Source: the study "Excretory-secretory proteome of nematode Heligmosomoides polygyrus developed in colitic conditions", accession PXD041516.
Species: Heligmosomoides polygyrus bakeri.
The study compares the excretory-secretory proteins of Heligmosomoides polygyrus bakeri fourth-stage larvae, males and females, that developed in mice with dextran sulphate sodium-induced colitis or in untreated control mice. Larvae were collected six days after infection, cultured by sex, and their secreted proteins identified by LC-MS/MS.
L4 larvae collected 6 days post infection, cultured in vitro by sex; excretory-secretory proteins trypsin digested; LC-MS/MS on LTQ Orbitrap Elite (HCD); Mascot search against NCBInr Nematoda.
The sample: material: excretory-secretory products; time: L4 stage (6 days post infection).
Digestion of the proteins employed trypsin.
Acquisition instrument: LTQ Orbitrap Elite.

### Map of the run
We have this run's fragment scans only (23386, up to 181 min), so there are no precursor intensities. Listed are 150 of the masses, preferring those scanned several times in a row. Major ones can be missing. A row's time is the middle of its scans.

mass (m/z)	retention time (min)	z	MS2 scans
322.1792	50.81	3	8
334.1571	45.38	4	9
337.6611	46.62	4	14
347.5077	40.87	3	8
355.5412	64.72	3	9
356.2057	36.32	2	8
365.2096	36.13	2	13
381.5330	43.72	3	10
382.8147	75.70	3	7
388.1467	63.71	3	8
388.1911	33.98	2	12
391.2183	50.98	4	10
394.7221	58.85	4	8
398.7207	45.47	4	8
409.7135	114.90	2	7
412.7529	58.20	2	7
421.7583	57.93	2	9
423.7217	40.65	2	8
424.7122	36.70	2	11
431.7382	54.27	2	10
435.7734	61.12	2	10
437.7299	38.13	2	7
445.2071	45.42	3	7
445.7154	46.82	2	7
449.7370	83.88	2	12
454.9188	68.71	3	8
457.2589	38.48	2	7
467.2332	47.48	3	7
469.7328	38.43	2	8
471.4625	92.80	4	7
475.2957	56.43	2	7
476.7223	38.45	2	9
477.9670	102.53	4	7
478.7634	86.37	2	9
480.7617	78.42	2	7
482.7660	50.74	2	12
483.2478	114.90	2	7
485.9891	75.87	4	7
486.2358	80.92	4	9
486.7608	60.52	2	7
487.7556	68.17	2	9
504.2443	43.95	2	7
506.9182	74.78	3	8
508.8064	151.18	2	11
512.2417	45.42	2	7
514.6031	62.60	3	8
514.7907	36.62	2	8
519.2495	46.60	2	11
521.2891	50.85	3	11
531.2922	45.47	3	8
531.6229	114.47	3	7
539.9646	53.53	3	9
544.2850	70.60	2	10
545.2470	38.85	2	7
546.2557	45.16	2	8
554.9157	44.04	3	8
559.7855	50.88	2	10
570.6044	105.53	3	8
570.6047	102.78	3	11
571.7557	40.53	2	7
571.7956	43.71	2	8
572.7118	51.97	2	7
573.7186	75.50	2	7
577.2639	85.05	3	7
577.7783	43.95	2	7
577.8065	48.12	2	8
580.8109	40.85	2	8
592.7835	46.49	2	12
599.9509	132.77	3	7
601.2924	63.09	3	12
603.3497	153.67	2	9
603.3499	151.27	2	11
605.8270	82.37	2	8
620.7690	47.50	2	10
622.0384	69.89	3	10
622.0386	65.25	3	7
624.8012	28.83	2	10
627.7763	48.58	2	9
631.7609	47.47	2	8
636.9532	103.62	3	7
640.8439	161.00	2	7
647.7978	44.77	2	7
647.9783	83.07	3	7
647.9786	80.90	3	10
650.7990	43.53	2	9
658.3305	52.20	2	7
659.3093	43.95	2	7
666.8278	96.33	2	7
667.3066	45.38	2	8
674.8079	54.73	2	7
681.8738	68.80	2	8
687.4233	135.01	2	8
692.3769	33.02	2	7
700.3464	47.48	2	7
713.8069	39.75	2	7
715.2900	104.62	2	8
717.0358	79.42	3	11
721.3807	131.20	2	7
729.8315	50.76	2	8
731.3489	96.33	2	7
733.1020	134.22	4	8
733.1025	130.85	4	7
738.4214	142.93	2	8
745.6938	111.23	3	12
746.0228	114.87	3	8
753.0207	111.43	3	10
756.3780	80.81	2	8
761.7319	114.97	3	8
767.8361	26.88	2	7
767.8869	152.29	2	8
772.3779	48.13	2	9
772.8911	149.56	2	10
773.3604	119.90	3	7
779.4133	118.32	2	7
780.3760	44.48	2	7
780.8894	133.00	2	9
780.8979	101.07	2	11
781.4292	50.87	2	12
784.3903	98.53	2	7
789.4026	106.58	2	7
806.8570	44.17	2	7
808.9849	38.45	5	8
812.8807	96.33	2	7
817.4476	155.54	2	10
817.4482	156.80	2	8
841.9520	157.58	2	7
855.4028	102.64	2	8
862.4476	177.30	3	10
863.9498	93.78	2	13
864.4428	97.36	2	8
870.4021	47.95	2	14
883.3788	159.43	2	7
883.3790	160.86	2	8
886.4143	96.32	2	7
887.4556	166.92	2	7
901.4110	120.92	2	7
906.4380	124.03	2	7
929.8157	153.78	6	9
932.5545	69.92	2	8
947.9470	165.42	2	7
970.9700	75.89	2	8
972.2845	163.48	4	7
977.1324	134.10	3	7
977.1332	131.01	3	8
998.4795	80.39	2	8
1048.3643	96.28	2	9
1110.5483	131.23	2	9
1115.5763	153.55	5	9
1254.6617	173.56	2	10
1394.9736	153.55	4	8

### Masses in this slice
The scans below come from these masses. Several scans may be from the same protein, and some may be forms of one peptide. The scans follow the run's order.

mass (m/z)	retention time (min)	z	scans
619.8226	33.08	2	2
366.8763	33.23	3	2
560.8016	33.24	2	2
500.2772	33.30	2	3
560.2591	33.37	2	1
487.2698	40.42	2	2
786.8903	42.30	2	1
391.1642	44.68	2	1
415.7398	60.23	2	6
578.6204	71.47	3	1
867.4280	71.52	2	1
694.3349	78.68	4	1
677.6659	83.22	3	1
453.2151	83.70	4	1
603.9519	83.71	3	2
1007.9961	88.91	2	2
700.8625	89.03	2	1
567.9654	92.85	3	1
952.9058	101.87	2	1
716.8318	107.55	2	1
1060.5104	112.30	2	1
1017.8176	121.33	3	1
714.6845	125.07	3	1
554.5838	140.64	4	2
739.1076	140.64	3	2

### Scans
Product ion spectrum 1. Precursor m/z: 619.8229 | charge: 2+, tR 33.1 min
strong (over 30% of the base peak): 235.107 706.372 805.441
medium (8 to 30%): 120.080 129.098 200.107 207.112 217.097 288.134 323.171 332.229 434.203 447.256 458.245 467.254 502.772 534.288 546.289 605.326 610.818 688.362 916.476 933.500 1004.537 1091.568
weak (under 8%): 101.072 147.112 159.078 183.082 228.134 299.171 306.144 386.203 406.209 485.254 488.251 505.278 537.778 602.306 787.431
Candidates:
- FSAQVTASN[+0.9840]GKK (0.99)
Fragment assignments: 101.072 = Q immonium | 120.080 = F immonium | 147.112 = y1 | 207.112 = a2 | 217.097 = b2-H2O | 228.134 = int(QV) | 235.107 = b2 | 288.134 = b3-H2O | 299.171 = int(AQV) | 306.144 = b3 | 332.229 = y3 | 386.203 = int(SAQV) | 406.209 = a4 | 434.203 = b4 | 447.256 = y4 | 458.245 = y9-H2O²⁺ | 467.254 = y9²⁺ | 502.772 = y10²⁺ | 534.288 = y5 | 537.778 = y11-NH3²⁺ | 546.289 = y11²⁺ | 605.326 = y6 | 610.818 = precursor-H2O²⁺ | 688.362 = y7-H2O | 706.372 = y7 | 787.431 = y8-H2O | 805.441 = y8 | 916.476 = y9-NH3 | 933.500 = y9 | 1004.537 = y10 | 1091.568 = y11

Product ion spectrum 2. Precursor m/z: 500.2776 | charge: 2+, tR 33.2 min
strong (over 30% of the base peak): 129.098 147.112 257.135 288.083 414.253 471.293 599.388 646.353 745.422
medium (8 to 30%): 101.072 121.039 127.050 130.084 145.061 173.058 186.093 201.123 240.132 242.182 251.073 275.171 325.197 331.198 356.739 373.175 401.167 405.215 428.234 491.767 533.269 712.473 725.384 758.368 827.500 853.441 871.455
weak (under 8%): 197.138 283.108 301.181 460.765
Candidates:
- GDDLKPVQK (0.99)
Fragment assignments: 101.072 = Q immonium | 130.084 = y1-NH3 | 145.061 = a2 | 147.112 = y1 | 173.058 = b2 | 275.171 = y2 | 288.083 = b3 | 356.739 = y6²⁺ | 373.175 = a4 | 401.167 = b4 | 414.253 = y7²⁺ | 471.293 = y4 | 491.767 = precursor-NH3²⁺ | 599.388 = y5 | 712.473 = y6 | 725.384 = b7 | 827.500 = y7 | 853.441 = b8

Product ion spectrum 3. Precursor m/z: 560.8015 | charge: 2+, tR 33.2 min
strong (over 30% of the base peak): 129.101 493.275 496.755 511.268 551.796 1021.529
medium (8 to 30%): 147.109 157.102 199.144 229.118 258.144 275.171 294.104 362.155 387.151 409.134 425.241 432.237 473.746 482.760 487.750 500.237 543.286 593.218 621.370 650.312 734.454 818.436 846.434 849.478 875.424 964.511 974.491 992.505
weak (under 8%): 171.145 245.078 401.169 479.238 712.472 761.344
Candidates: unknown

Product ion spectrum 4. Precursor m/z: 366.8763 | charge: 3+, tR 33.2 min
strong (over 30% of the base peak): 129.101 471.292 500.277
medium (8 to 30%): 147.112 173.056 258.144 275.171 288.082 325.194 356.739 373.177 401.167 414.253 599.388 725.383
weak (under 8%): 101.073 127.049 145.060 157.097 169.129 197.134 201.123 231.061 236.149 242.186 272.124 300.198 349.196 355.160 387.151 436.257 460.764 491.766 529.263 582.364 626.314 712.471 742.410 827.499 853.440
Relative to scan 2, this peptide measures about 99.07 Da heavier. Recurring here: scan 2's y1, y2, y4, y5, y6, y6²⁺, y7 and y7²⁺. Shifted by that mass: scan 2's b2 to 272.124 (b3 here), b3 to 387.151 (b4 here).
Candidates:
- VGDDLKPVQK (0.99)
Fragment assignments: 129.101 = a2 | 145.060 = int(GD-CO) | 147.112 = y1 | 157.097 = b2 | 173.056 = int(GD) | 231.061 = int(DD) | 236.149 = y4²⁺ | 242.186 = int(LK) | 258.144 = y2-NH3 | 272.124 = b3 | 275.171 = y2 | 288.082 = int(GDD) | 300.198 = y5²⁺ | 356.739 = y6²⁺ | 387.151 = b4 | 401.167 = int(GDDL) | 414.253 = y7²⁺ | 471.292 = y4 | 491.766 = y9-NH3²⁺ | 500.277 = y9²⁺ | 582.364 = y5-NH3 | 599.388 = y5 | 712.471 = y6 | 725.383 = b7 | 827.499 = y7

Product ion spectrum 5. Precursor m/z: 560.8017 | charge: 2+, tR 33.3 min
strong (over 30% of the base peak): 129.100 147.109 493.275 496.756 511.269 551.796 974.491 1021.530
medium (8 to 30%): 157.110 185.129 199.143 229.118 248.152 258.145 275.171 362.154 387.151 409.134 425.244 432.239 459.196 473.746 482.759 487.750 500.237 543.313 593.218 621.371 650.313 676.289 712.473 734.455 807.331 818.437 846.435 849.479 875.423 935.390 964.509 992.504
Candidates: no confident match

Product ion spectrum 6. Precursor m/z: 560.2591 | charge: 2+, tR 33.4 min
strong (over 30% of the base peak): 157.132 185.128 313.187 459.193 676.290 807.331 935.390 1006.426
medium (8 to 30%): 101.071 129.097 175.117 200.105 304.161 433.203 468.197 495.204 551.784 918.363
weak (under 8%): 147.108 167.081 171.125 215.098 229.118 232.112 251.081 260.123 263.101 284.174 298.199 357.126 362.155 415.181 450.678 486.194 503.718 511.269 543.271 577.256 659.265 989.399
Candidates:
- LAQMNEEER (0.99)
Fragment assignments: 101.071 = Q immonium | 157.132 = a2 | 175.117 = y1 | 185.128 = b2 | 304.161 = y2 | 313.187 = b3 | 433.203 = y3 | 459.193 = y7-H2O²⁺ | 468.197 = y7²⁺ | 495.204 = y8-NH3²⁺ | 503.718 = y8²⁺ | 659.265 = y5-NH3 | 676.290 = y5 | 807.331 = y6 | 918.363 = y7-NH3 | 935.390 = y7 | 989.399 = y8-NH3 | 1006.426 = y8

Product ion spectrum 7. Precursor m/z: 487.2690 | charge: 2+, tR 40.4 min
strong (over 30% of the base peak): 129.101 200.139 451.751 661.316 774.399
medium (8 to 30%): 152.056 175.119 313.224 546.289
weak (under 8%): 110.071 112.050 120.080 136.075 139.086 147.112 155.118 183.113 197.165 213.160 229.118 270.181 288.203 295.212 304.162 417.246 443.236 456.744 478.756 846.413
Candidates:
- AKLDELER (0.99)
Fragment assignments: 175.119 = y1 | 183.113 = b2-NH3 | 200.139 = b2 | 229.118 = int(LD) | 295.212 = b3-H2O | 304.162 = y2 | 313.224 = b3 | 417.246 = y3 | 443.236 = y7-NH3²⁺ | 451.751 = y7²⁺ | 478.756 = precursor-NH3²⁺ | 546.289 = y4 | 661.316 = y5 | 774.399 = y6

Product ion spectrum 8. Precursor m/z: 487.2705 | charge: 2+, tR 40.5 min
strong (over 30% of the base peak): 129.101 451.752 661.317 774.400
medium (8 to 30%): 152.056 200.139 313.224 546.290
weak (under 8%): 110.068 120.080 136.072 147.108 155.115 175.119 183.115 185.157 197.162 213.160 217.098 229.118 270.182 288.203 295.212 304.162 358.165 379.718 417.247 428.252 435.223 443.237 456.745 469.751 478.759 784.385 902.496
The same precursor as scan 7 and at about the same time. The peaks in common include scan 7's b3, y1, y2, y3, y4, y5, y6 and y7²⁺.
Candidates:
- AKLDELER (0.99)
Fragment assignments: 175.119 = y1 | 183.115 = b2-NH3 | 200.139 = b2 | 229.118 = int(LD) | 295.212 = b3-H2O | 304.162 = y2 | 313.224 = b3 | 417.247 = y3 | 428.252 = b4 | 443.237 = y7-NH3²⁺ | 451.752 = y7²⁺ | 478.759 = precursor-NH3²⁺ | 546.290 = y4 | 661.317 = y5 | 774.400 = y6 | 902.496 = y7

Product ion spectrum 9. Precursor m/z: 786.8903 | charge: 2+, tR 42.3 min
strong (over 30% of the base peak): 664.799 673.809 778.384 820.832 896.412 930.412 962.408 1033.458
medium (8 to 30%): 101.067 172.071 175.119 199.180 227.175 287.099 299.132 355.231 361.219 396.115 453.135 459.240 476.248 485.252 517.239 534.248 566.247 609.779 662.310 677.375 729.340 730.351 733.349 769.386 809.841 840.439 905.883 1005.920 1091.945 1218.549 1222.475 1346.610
Candidates:
- LIQGQHYAADDVSR (0.99)
Fragment assignments: 175.119 = y1 | 199.180 = a2 | 227.175 = b2 | 355.231 = b3 | 361.219 = y3 | 476.248 = y4 | 517.239 = y9²⁺ | 609.779 = y11²⁺ | 662.310 = y6 | 664.799 = y12-H2O²⁺ | 673.809 = y12²⁺ | 677.375 = b6 | 730.351 = y13²⁺ | 733.349 = y7 | 778.384 = precursor-NH3²⁺ | 840.439 = b7 | 896.412 = y8 | 1218.549 = y11 | 1346.610 = y12

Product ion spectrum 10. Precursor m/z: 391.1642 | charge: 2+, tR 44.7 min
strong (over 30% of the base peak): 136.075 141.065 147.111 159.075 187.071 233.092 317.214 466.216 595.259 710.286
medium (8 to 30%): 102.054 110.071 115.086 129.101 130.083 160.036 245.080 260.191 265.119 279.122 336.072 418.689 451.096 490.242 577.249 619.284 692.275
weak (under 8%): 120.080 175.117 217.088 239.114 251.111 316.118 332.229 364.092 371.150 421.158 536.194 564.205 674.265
Candidates:
- ADEC[+45.9877]GLK (0.98)
Fragment assignments: 102.054 = E immonium | 129.101 = y1-H2O | 147.111 = y1 | 159.075 = a2 | 187.071 = b2 | 316.118 = b3 | 317.214 = y3 | 451.096 = int(DEC[+45.9877]G) | 466.216 = y4 | 577.249 = y5-H2O | 595.259 = y5 | 692.275 = y6-H2O | 710.286 = y6

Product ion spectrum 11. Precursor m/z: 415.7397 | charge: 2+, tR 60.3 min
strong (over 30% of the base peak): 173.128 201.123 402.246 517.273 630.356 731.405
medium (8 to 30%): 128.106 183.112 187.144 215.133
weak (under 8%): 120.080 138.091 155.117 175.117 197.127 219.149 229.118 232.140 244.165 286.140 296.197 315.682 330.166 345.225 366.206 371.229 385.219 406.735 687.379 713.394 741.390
Candidates:
- VTLDGIGR (0.99)
Fragment assignments: 173.128 = a2 | 175.117 = y1 | 183.112 = b2-H2O | 201.123 = b2 | 229.118 = int(LD) | 232.140 = y2 | 286.140 = int(LDG) | 296.197 = b3-H2O | 315.682 = y6²⁺ | 330.166 = int(TLD) | 345.225 = y3 | 366.206 = y7²⁺ | 385.219 = y4-NH3 | 402.246 = y4 | 406.735 = precursor-H2O²⁺ | 517.273 = y5 | 630.356 = y6 | 713.394 = y7-H2O | 731.405 = y7

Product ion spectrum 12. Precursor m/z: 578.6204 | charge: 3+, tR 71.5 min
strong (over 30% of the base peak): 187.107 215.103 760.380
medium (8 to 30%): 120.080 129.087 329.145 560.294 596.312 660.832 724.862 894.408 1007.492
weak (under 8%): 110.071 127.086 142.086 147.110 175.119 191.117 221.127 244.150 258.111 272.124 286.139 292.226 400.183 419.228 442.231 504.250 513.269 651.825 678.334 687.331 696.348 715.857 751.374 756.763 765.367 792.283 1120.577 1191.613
Candidates:
- DVAGAEALLESHQEHK (0.99)
Fragment assignments: 110.071 = H immonium | 147.110 = y1 | 187.107 = a2 | 215.103 = b2 | 258.111 = int(QE) | 272.124 = int(AEA) | 286.139 = b3 | 329.145 = int(AGAE) | 504.250 = y8²⁺ | 596.312 = y10²⁺ | 651.825 = y11-H2O²⁺ | 660.832 = y11²⁺ | 678.334 = y5 | 696.348 = y12²⁺ | 715.857 = y13-H2O²⁺ | 724.862 = y13²⁺ | 751.374 = y14-H2O²⁺ | 760.380 = y14²⁺ | 765.367 = y6 | 894.408 = y7 | 1007.492 = y8 | 1120.577 = y9 | 1191.613 = y10

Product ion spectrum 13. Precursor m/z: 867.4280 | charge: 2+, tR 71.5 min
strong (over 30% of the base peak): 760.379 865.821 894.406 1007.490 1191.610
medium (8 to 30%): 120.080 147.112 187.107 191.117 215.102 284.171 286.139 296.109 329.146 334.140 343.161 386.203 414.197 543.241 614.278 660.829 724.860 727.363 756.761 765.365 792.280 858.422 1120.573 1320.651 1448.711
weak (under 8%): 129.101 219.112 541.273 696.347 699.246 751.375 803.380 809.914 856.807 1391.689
The same neutral mass as scan 12, in a different charge state and at about the same time. The peaks in common include scan 12's y7, y8, y9, y10, y11²⁺, y12²⁺, y13²⁺ and y14²⁺.
Candidates:
- DVAGAEALLESHQEHK (0.99)
Fragment assignments: 129.101 = y1-H2O | 147.112 = y1 | 187.107 = a2 | 215.102 = b2 | 284.171 = y2 | 286.139 = b3 | 329.146 = int(AGAE) | 343.161 = b4 | 386.203 = a5 | 414.197 = b5 | 541.273 = y4 | 543.241 = b6 | 614.278 = b7 | 660.829 = y11²⁺ | 696.347 = y12²⁺ | 724.860 = y13²⁺ | 727.363 = b8 | 751.375 = y14-H2O²⁺ | 760.379 = y14²⁺ | 765.365 = y6 | 809.914 = y15²⁺ | 858.422 = precursor-H2O²⁺ | 894.406 = y7 | 1007.490 = y8 | 1120.573 = y9 | 1191.610 = y10 | 1320.651 = y11 | 1391.689 = y12 | 1448.711 = y13

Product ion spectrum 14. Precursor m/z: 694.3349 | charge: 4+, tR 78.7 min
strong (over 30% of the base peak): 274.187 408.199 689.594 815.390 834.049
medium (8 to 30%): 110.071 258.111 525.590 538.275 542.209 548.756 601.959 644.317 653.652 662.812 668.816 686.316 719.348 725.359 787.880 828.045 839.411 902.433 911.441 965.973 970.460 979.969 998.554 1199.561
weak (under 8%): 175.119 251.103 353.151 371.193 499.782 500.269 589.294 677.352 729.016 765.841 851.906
Candidates:
- NRLDEINDTGAHIIDSGHPEAEDVR at M+1 (0.99)
Fragment assignments: 110.071 = H immonium | 175.119 = y1 | 274.187 = y2 | 408.199 = y7²⁺ | 525.590 = y14³⁺ | 542.209 = int(PEAED) | 548.756 = y10²⁺ | 589.294 = y5 | 601.959 = y17³⁺ | 653.652 = b18³⁺ | 662.812 = y12²⁺ | 668.816 = b12²⁺ | 719.348 = y13²⁺ | 725.359 = b13²⁺ | 729.016 = b20³⁺ | 787.880 = y14²⁺ | 815.390 = y7 | 834.049 = b23³⁺ | 839.411 = b15²⁺ | 851.906 = y16²⁺ | 902.433 = y17²⁺ | 911.441 = b17²⁺ | 970.460 = b8 | 979.969 = b18²⁺ | 1199.561 = b11

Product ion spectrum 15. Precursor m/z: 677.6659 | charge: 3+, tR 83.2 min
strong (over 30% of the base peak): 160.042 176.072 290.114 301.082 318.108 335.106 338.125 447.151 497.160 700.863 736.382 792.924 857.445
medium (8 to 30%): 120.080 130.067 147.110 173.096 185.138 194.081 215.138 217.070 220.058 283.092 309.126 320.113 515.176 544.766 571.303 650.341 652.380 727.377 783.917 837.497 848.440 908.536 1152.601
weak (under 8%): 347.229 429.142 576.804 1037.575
Candidates:
- DW[+15.9949]EIATFDEAGKPAHTVK (0.75)
Fragment assignments: 120.080 = F immonium | 290.114 = a2 | 318.108 = b2 | 347.229 = y3 | 429.142 = b3-H2O | 447.151 = b3 | 576.804 = y11²⁺ | 650.341 = y12²⁺ | 652.380 = y6 | 700.863 = y13²⁺ | 727.377 = y14-H2O²⁺ | 736.382 = y14²⁺ | 783.917 = y15-H2O²⁺ | 792.924 = y15²⁺ | 837.497 = y8 | 848.440 = y16-H2O²⁺ | 857.445 = y16²⁺ | 908.536 = y9 | 1037.575 = y10 | 1152.601 = y11

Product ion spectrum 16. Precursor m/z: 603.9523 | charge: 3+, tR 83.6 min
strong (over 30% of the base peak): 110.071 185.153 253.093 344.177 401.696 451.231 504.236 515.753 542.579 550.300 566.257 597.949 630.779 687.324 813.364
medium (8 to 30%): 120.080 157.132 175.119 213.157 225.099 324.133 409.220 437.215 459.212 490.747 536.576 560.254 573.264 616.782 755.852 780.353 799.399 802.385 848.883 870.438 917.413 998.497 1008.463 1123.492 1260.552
Candidates:
- IADHIDDLDDHVFER (0.99)
Fragment assignments: 110.071 = H immonium | 120.080 = F immonium | 157.132 = a2 | 175.119 = y1 | 225.099 = int(DH-CO) | 253.093 = int(DH) | 324.133 = int(ADH) | 401.696 = y6²⁺ | 409.220 = a4 | 437.215 = b4 | 451.231 = y3 | 459.212 = y7²⁺ | 504.236 = y12³⁺ | 515.753 = y8²⁺ | 542.579 = y13³⁺ | 550.300 = b5 | 566.257 = y14³⁺ | 573.264 = y9²⁺ | 597.949 = precursor-H2O³⁺ | 630.779 = b11²⁺ | 687.324 = y11²⁺ | 755.852 = y12²⁺ | 780.353 = b7 | 802.385 = y6 | 813.364 = y13²⁺ | 848.883 = y14²⁺ | 917.413 = y7 | 1008.463 = b9 | 1123.492 = b10 | 1260.552 = b11

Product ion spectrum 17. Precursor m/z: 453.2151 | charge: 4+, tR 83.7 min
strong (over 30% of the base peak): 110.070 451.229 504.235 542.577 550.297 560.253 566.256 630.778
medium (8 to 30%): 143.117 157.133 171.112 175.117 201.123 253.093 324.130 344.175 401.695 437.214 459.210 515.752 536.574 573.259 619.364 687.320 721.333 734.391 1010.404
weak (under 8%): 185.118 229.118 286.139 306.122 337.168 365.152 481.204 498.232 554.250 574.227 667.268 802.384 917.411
Same neutral mass as scan 16, at another charge and at about the same time. The peaks in common include scan 16's y7, y7²⁺, y8²⁺, y9²⁺, y11²⁺, y12³⁺, y13³⁺ and y14³⁺.
Candidates:
- IADHIDDLDDHVFER (0.99)
Fragment assignments: 110.070 = H immonium | 157.133 = a2 | 175.117 = y1 | 201.123 = int(ID-CO) | 229.118 = int(ID) | 253.093 = int(DH) | 324.130 = int(ADH) | 401.695 = y6²⁺ | 437.214 = b4 | 451.229 = y3 | 459.210 = y7²⁺ | 481.204 = int(DHID) | 504.235 = y12³⁺ | 515.752 = y8²⁺ | 542.577 = y13³⁺ | 550.297 = b5 | 566.256 = y14³⁺ | 573.259 = y9²⁺ | 630.778 = b11²⁺ | 687.320 = y11²⁺ | 802.384 = y6 | 917.411 = y7

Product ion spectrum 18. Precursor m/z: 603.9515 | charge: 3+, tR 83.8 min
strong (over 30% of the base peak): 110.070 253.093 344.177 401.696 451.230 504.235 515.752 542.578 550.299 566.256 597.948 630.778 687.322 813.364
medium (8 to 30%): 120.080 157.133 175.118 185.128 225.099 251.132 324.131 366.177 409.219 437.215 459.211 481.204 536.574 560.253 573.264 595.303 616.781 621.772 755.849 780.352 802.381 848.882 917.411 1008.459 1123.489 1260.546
The same neutral mass as scan 17, at another charge and at about the same time. Recurring here: scan 17's y7, y7²⁺, y8²⁺, y9²⁺, y11²⁺, y12³⁺, y13³⁺ and y14³⁺.
Candidates:
- IADHIDDLDDHVFER (0.99)
Fragment assignments: 110.070 = H immonium | 120.080 = F immonium | 157.133 = a2 | 175.118 = y1 | 185.128 = b2 | 225.099 = int(DH-CO) | 253.093 = int(DH) | 324.131 = int(ADH) | 366.177 = int(DHI) | 401.696 = y6²⁺ | 409.219 = a4 | 437.215 = b4 | 451.230 = y3 | 459.211 = y7²⁺ | 481.204 = int(DHID) | 504.235 = y12³⁺ | 515.752 = y8²⁺ | 542.578 = y13³⁺ | 550.299 = b5 | 566.256 = y14³⁺ | 573.264 = y9²⁺ | 597.948 = precursor-H2O³⁺ | 621.772 = b11-H2O²⁺ | 630.778 = b11²⁺ | 687.322 = y11²⁺ | 755.849 = y12²⁺ | 780.352 = b7 | 802.381 = y6 | 813.364 = y13²⁺ | 848.882 = y14²⁺ | 917.411 = y7 | 1008.459 = b9 | 1123.489 = b10 | 1260.546 = b11

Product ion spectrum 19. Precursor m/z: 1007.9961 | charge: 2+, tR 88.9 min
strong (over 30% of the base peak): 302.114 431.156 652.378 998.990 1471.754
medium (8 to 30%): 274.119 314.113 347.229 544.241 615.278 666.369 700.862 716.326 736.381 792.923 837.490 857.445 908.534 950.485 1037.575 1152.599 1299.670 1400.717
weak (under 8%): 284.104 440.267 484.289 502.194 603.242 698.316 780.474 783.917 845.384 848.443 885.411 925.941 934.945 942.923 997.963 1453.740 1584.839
Candidates:
- DWEIATFDEAGKPAHTVK (0.99)
Fragment assignments: 274.119 = a2 | 284.104 = b2-H2O | 302.114 = b2 | 347.229 = y3 | 431.156 = b3 | 484.289 = y4 | 544.241 = b4 | 615.278 = b5 | 652.378 = y6 | 698.316 = b6-H2O | 700.862 = y13²⁺ | 716.326 = b6 | 736.381 = y14²⁺ | 780.474 = y7 | 783.917 = y15-H2O²⁺ | 792.923 = y15²⁺ | 837.490 = y8 | 845.384 = b7-H2O | 848.443 = y16-H2O²⁺ | 857.445 = y16²⁺ | 885.411 = b16²⁺ | 908.534 = y9 | 925.941 = b17-H2O²⁺ | 934.945 = b17²⁺ | 950.485 = y17²⁺ | 998.990 = precursor-H2O²⁺ | 1037.575 = y10 | 1152.599 = y11 | 1299.670 = y12 | 1400.717 = y13 | 1453.740 = y14-H2O | 1471.754 = y14 | 1584.839 = y15

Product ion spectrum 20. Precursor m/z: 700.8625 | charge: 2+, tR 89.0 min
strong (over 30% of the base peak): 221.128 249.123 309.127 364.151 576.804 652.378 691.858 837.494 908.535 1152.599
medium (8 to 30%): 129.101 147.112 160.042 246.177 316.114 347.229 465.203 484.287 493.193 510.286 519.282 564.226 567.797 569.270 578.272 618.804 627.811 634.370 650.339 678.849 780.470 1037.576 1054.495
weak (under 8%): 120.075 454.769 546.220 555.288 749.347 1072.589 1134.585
Compared with scan 19, the neutral mass is about 614.27 Da lighter. Shared peaks include scan 19's y3, y4, y6, y7, y8, y9, y10 and y11. Moved by the same mass, divided by the ion's charge: that scan's b16²⁺ to 578.272 (b11²⁺ here), b17²⁺ to 627.811 (b12²⁺ here).
Candidates:
- TFDEAGKPAHTVK (0.99)
Fragment assignments: 129.101 = y1-H2O | 147.112 = y1 | 221.128 = a2 | 249.123 = b2 | 316.114 = int(DEA) | 347.229 = y3 | 364.151 = b3 | 454.769 = y9²⁺ | 484.287 = y4 | 493.193 = b4 | 510.286 = y10-H2O²⁺ | 546.220 = b5-H2O | 564.226 = b5 | 567.797 = y11-H2O²⁺ | 569.270 = b11-H2O²⁺ | 576.804 = y11²⁺ | 578.272 = b11²⁺ | 618.804 = b12-H2O²⁺ | 627.811 = b12²⁺ | 634.370 = y6-H2O | 650.339 = y12²⁺ | 652.378 = y6 | 691.858 = precursor-H2O²⁺ | 749.347 = b7 | 780.470 = y7 | 837.494 = y8 | 908.535 = y9 | 1037.576 = y10 | 1054.495 = b10 | 1134.585 = y11-H2O | 1152.599 = y11

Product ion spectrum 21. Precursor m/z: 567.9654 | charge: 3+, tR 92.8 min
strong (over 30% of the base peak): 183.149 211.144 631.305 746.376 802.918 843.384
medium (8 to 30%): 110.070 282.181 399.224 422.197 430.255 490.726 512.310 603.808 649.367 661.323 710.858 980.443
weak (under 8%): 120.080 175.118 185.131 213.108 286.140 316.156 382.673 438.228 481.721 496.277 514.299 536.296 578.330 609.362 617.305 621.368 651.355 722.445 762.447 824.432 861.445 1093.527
Candidates:
- PLAVDLLHPDPETER (0.99)
Fragment assignments: 110.070 = H immonium | 175.118 = y1 | 183.149 = a2 | 211.144 = b2 | 282.181 = b3 | 286.140 = int(AVD) | 316.156 = y5²⁺ | 399.224 = int(LAVD) | 422.197 = y7²⁺ | 430.255 = b8²⁺ | 481.721 = y8-H2O²⁺ | 490.726 = y8²⁺ | 496.277 = b5 | 536.296 = b10²⁺ | 603.808 = y10²⁺ | 609.362 = b6 | 631.305 = y5 | 661.323 = y11²⁺ | 710.858 = y12²⁺ | 722.445 = b7 | 746.376 = y13²⁺ | 802.918 = y14²⁺ | 843.384 = y7 | 980.443 = y8 | 1093.527 = y9

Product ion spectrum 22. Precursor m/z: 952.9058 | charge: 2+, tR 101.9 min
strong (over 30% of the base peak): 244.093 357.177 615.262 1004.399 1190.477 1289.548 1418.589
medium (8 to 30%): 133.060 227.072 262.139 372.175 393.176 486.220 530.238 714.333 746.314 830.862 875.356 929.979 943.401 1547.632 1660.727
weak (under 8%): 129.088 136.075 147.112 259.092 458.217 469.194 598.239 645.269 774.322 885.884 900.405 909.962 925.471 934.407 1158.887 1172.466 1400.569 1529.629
Candidates:
- DQLEEVWEETDHMDK at M+1 (0.99)
Fragment assignments: 147.112 = y1 | 244.093 = b2 | 259.092 = int(EE) | 262.139 = y2 | 357.177 = b3 | 372.175 = int(LEE) | 393.176 = y3 | 469.194 = b4-NH3 | 486.220 = b4 | 530.238 = y4 | 598.239 = b5-NH3 | 615.262 = b5 | 645.269 = y5 | 714.333 = b6 | 746.314 = y6 | 774.322 = y12²⁺ | 830.862 = y13²⁺ | 875.356 = y7 | 885.884 = y14-H2O²⁺ | 900.405 = b7 | 943.401 = precursor-H2O²⁺ | 1004.399 = y8 | 1172.466 = y9-H2O | 1190.477 = y9 | 1289.548 = y10 | 1400.569 = y11-H2O | 1418.589 = y11 | 1529.629 = y12-H2O | 1547.632 = y12 | 1660.727 = y13

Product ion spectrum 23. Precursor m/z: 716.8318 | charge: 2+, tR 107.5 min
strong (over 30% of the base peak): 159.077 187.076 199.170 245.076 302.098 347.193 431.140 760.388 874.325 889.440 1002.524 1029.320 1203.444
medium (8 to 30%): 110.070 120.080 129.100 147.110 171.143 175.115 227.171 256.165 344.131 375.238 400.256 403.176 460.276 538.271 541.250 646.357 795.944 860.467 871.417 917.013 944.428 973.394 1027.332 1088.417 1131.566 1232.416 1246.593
Candidates:
- DADEIENWIAEK (0.99)
Fragment assignments: 159.077 = a2 | 245.076 = int(DE) | 302.098 = b3 | 347.193 = y3 | 431.140 = b4 | 460.276 = y4 | 646.357 = y5 | 889.440 = y7 | 973.394 = b8 | 1002.524 = y8 | 1131.566 = y9 | 1246.593 = y10

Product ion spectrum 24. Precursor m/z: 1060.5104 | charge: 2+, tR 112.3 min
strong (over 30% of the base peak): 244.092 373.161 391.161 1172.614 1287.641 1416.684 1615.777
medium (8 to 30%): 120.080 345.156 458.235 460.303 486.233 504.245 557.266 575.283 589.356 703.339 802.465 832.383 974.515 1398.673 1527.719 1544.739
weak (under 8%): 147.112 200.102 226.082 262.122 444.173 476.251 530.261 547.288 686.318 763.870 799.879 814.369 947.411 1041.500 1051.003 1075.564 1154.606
Candidates:
- ENFLAQEDPTGDNVESLIK at M+1 (0.99)
Fragment assignments: 120.080 = F immonium | 147.112 = y1 | 200.102 = int(AQ) | 226.082 = b2-H2O | 244.092 = b2 | 391.161 = b3 | 444.173 = int(AQED) | 476.251 = a4 | 486.233 = b4-H2O | 504.245 = b4 | 547.288 = a5 | 557.266 = b5-H2O | 575.283 = b5 | 589.356 = y5 | 686.318 = b6-NH3 | 703.339 = b6 | 763.870 = y14-H2O²⁺ | 799.879 = y15-NH3²⁺ | 802.465 = y7 | 814.369 = b7-H2O | 832.383 = b7 | 947.411 = b8 | 974.515 = y9 | 1051.003 = precursor-H2O²⁺ | 1075.564 = y10 | 1154.606 = y11-H2O | 1172.614 = y11 | 1287.641 = y12 | 1398.673 = y13-H2O | 1416.684 = y13 | 1527.719 = y14-NH3 | 1544.739 = y14 | 1615.777 = y15

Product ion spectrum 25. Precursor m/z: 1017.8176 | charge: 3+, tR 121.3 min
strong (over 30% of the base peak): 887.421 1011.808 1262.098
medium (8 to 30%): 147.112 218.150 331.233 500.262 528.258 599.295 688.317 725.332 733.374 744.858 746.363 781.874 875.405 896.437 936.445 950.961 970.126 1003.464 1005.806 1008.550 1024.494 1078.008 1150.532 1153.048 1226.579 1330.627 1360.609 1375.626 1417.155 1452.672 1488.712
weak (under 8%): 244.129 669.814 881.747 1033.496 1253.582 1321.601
Candidates:
- AATFHAFEQFGNQLLNNNHYASEDIAK at M+1 (0.99)
Fragment assignments: 147.112 = y1 | 218.150 = y2 | 244.129 = b3 | 331.233 = y3 | 500.262 = a5 | 528.258 = b5 | 599.295 = b6 | 688.317 = y12²⁺ | 725.332 = b13²⁺ | 733.374 = y7 | 744.858 = y13²⁺ | 746.363 = b7 | 781.874 = b14²⁺ | 875.405 = b8 | 896.437 = y8 | 936.445 = y24³⁺ | 950.961 = y17²⁺ | 970.126 = y25³⁺ | 1003.464 = b9 | 1011.808 = precursor-NH3³⁺ | 1024.494 = y18²⁺ | 1033.496 = y9 | 1078.008 = b19²⁺ | 1150.532 = b10 | 1153.048 = y20²⁺ | 1226.579 = y21²⁺ | 1253.582 = y22-NH3²⁺ | 1262.098 = y22²⁺ | 1321.601 = b12 | 1330.627 = y23²⁺ | 1360.609 = b24²⁺ | 1375.626 = y12 | 1417.155 = b25²⁺ | 1452.672 = b26²⁺ | 1488.712 = y13

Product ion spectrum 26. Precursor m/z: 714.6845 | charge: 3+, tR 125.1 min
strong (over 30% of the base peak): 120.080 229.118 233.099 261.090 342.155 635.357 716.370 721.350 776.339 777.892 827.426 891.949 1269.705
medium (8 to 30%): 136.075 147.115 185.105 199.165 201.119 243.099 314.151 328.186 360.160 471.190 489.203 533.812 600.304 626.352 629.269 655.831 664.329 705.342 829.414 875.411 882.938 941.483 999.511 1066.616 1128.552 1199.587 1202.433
Candidates:
- EMVEVLNQAEGIIHDTESK (0.99)
Fragment assignments: 147.115 = y1 | 229.118 = int(VE) | 261.090 = b2 | 328.186 = int(VEV) | 360.160 = b3 | 471.190 = b4-H2O | 489.203 = b4 | 600.304 = y11²⁺ | 664.329 = y12²⁺ | 721.350 = y13²⁺ | 777.892 = y14²⁺ | 827.426 = y15²⁺ | 829.414 = y7 | 882.938 = y16-H2O²⁺ | 891.949 = y16²⁺ | 941.483 = y17²⁺ | 999.511 = y9 | 1128.552 = y10 | 1199.587 = y11

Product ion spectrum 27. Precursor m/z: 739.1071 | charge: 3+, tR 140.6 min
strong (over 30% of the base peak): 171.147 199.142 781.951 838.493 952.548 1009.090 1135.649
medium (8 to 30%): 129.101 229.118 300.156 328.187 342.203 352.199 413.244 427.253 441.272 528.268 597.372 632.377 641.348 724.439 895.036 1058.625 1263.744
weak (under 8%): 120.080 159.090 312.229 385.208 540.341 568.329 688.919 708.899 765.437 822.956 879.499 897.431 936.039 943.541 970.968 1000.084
Candidates:
- VVLDLIDAIKPNVIDHSLIK (0.99)
Fragment assignments: 199.142 = b2 | 229.118 = int(LD) | 300.156 = int(IDA) | 312.229 = b3 | 328.187 = int(VLD) | 342.203 = int(LDL) | 413.244 = y7²⁺ | 427.253 = b4 | 441.272 = int(VLDL) | 540.341 = b5 | 568.329 = y10²⁺ | 597.372 = y5 | 632.377 = y11²⁺ | 688.919 = y12²⁺ | 724.439 = y13²⁺ | 781.951 = y14²⁺ | 838.493 = y15²⁺ | 895.036 = y16²⁺ | 943.541 = y17-H2O²⁺ | 952.548 = y17²⁺ | 1000.084 = y18-H2O²⁺ | 1009.090 = y18²⁺ | 1058.625 = y19²⁺ | 1135.649 = y10 | 1263.744 = y11

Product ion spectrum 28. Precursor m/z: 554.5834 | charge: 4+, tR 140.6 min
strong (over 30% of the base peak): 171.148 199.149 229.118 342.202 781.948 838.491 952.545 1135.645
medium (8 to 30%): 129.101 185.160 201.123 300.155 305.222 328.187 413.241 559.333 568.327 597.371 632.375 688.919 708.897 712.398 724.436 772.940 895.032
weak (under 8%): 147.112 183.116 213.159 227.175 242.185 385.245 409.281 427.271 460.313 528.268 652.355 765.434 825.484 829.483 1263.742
Same neutral mass as scan 27, in a different charge state and at about the same time. Recurring here: scan 27's y11, y11²⁺, y12²⁺, y13²⁺, y14²⁺, y15²⁺, y16²⁺ and y17²⁺.
Candidates:
- VVLDLIDAIKPNVIDHSLIK (0.99)
Fragment assignments: 129.101 = y1-H2O | 147.112 = y1 | 171.148 = a2 | 201.123 = int(SL) | 213.159 = int(VL) | 227.175 = int(LI) | 229.118 = int(LD) | 242.185 = y2-H2O | 300.155 = int(IDA) | 328.187 = int(VLD) | 342.202 = int(LDL) | 413.241 = y7²⁺ | 460.313 = y4 | 559.333 = y15³⁺ | 568.327 = y10²⁺ | 597.371 = y5 | 632.375 = y11²⁺ | 688.919 = y12²⁺ | 712.398 = y6 | 724.436 = y13²⁺ | 772.940 = y14-H2O²⁺ | 781.948 = y14²⁺ | 825.484 = y7 | 829.483 = y15-H2O²⁺ | 838.491 = y15²⁺ | 895.032 = y16²⁺ | 952.545 = y17²⁺ | 1135.645 = y10 | 1263.742 = y11

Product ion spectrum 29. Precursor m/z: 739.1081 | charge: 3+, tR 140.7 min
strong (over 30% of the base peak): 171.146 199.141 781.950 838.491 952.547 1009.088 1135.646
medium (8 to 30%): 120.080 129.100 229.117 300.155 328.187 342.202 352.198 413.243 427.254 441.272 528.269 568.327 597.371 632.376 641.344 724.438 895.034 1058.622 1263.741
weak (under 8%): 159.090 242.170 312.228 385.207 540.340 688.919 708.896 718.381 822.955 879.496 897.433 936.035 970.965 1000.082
Same neutral mass as scan 28, at another charge and at about the same time. Recurring here: scan 28's y11, y11²⁺, y12²⁺, y13²⁺, y14²⁺, y15²⁺, y16²⁺ and y17²⁺.
Candidates:
- VVLDLIDAIKPNVIDHSLIK (0.99)
Fragment assignments: 199.141 = b2 | 229.117 = int(LD) | 300.155 = int(IDA) | 312.228 = b3 | 328.187 = int(VLD) | 342.202 = int(LDL) | 413.243 = y7²⁺ | 427.254 = b4 | 441.272 = int(VLDL) | 540.340 = b5 | 568.327 = y10²⁺ | 597.371 = y5 | 632.376 = y11²⁺ | 688.919 = y12²⁺ | 724.438 = y13²⁺ | 781.950 = y14²⁺ | 838.491 = y15²⁺ | 895.034 = y16²⁺ | 952.547 = y17²⁺ | 1000.082 = y18-H2O²⁺ | 1009.088 = y18²⁺ | 1058.622 = y19²⁺ | 1135.646 = y10 | 1263.741 = y11

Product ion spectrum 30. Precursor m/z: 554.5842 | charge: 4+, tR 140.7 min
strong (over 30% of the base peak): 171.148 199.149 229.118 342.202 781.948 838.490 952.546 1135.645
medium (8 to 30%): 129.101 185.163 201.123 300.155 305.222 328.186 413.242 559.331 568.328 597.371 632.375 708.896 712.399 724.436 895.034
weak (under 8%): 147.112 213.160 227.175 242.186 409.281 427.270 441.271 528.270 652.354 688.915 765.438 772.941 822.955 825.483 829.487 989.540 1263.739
Same precursor as scan 28 and at about the same time. The peaks in common include that scan's y11²⁺, y12²⁺, y13²⁺, y14²⁺, y15²⁺, y15³⁺, y16²⁺ and y17²⁺.
Candidates:
- VVLDLIDAIKPNVIDHSLIK (0.99)
Fragment assignments: 129.101 = y1-H2O | 147.112 = y1 | 171.148 = a2 | 185.163 = int(VL-CO) | 201.123 = int(SL) | 213.160 = int(VL) | 227.175 = int(LI) | 229.118 = int(LD) | 242.186 = y2-H2O | 300.155 = int(IDA) | 328.186 = int(VLD) | 342.202 = int(LDL) | 413.242 = y7²⁺ | 441.271 = int(VLDL) | 559.331 = y15³⁺ | 568.328 = y10²⁺ | 597.371 = y5 | 632.375 = y11²⁺ | 688.915 = y12²⁺ | 712.399 = y6 | 724.436 = y13²⁺ | 772.941 = y14-H2O²⁺ | 781.948 = y14²⁺ | 825.483 = y7 | 829.487 = y15-H2O²⁺ | 838.490 = y15²⁺ | 895.034 = y16²⁺ | 952.546 = y17²⁺ | 1135.645 = y10 | 1263.739 = y11

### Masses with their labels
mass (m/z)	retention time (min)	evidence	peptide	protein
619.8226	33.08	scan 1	FSAQVTASN[+0.9840]GKK	Cystatin domain-containing protein (A0A183FVV0)
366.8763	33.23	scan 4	VGDDLKPVQK	Cystatin domain-containing protein (A0A183FVV0)
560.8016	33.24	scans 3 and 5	unassigned	-
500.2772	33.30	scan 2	GDDLKPVQK	Cystatin domain-containing protein (A0A183FVV0)
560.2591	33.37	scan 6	LAQMNEEER	EF-hand domain-containing protein (A0A183G1K0)
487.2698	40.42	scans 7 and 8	AKLDELER	EF-hand domain-containing protein (A0A183G1K0)
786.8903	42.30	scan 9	LIQGQHYAADDVSR	Spectrin alpha chain (A0A183FRS8)
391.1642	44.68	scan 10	ADEC[+45.9877]GLK	Cystatin domain-containing protein (A0A183FVV0)
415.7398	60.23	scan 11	VTLDGIGR	Cystatin domain-containing protein (A0A183FVV0)
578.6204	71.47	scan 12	DVAGAEALLESHQEHK	Spectrin alpha chain (A0A183FRS8)
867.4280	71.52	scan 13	DVAGAEALLESHQEHK	Spectrin alpha chain (A0A183FRS8)
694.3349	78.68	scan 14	NRLDEINDTGAHIIDSGHPEAEDVR at M+1	Spectrin alpha chain (A0A183FRS8)
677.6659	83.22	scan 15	DW[+15.9949]EIATFDEAGKPAHTVK (uncertain)	Cystatin domain-containing protein (A0A183FVV0), if the peptide is right
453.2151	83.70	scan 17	IADHIDDLDDHVFER	EF-hand domain-containing protein (A0A183G1K0)
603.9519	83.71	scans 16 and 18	IADHIDDLDDHVFER	EF-hand domain-containing protein (A0A183G1K0)
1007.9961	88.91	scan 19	DWEIATFDEAGKPAHTVK	Cystatin domain-containing protein (A0A183FVV0)
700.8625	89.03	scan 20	TFDEAGKPAHTVK	Cystatin domain-containing protein (A0A183FVV0)
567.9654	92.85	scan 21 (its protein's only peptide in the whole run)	PLAVDLLHPDPETER	40S ribosomal protein S27 (A0A183GS83) (rests on one peptide)
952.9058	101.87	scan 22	DQLEEVWEETDHMDK at M+1	EF-hand domain-containing protein (A0A183G1K0)
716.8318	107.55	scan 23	DADEIENWIAEK	Spectrin alpha chain (A0A183FRS8)
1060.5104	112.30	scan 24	ENFLAQEDPTGDNVESLIK at M+1	Spectrin alpha chain (A0A183FRS8)
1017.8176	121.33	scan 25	AATFHAFEQFGNQLLNNNHYASEDIAK at M+1	Spectrin alpha chain (A0A183FRS8)
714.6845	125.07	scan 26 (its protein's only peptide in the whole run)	EMVEVLNQAEGIIHDTESK	Chaperone protein DnaK (A0A3P8BXD4) (rests on one peptide)
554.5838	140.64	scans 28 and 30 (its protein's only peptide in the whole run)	VVLDLIDAIKPNVIDHSLIK	Calponin-homology (CH) domain-containing protein (A0A3P8B709) (rests on one peptide)
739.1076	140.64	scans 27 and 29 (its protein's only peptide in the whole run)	VVLDLIDAIKPNVIDHSLIK	Calponin-homology (CH) domain-containing protein (A0A3P8B709) (rests on one peptide)

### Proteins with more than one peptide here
- Scans 1, 2, 4, 10, 11, 19 and 20: 7 peptides of Cystatin domain-containing protein (HPBE_LOCUS12496, A0A183FVV0). These scans cover residues 31-42, 61-93 and 98-107 of its 122 residues. Scan 15 may belong here too.
- Scans 6, 7, 8, 16, 17, 18 and 22: 4 peptides of EF-hand domain-containing protein (HPBE_LOCUS15079, A0A183G1K0). These scans cover residues 40-54, 58-65, 139-147 and 174-188 of its 311 residues.
- Scans 9, 12, 13, 14, 23, 24 and 25: 6 peptides of Spectrin alpha chain (HPBE_LOCUS10566, A0A183FRS8). These scans cover residues 406-421, 547-560, 640-664, 1343-1369, 1416-1434 and 1491-1502 of its 2399 residues.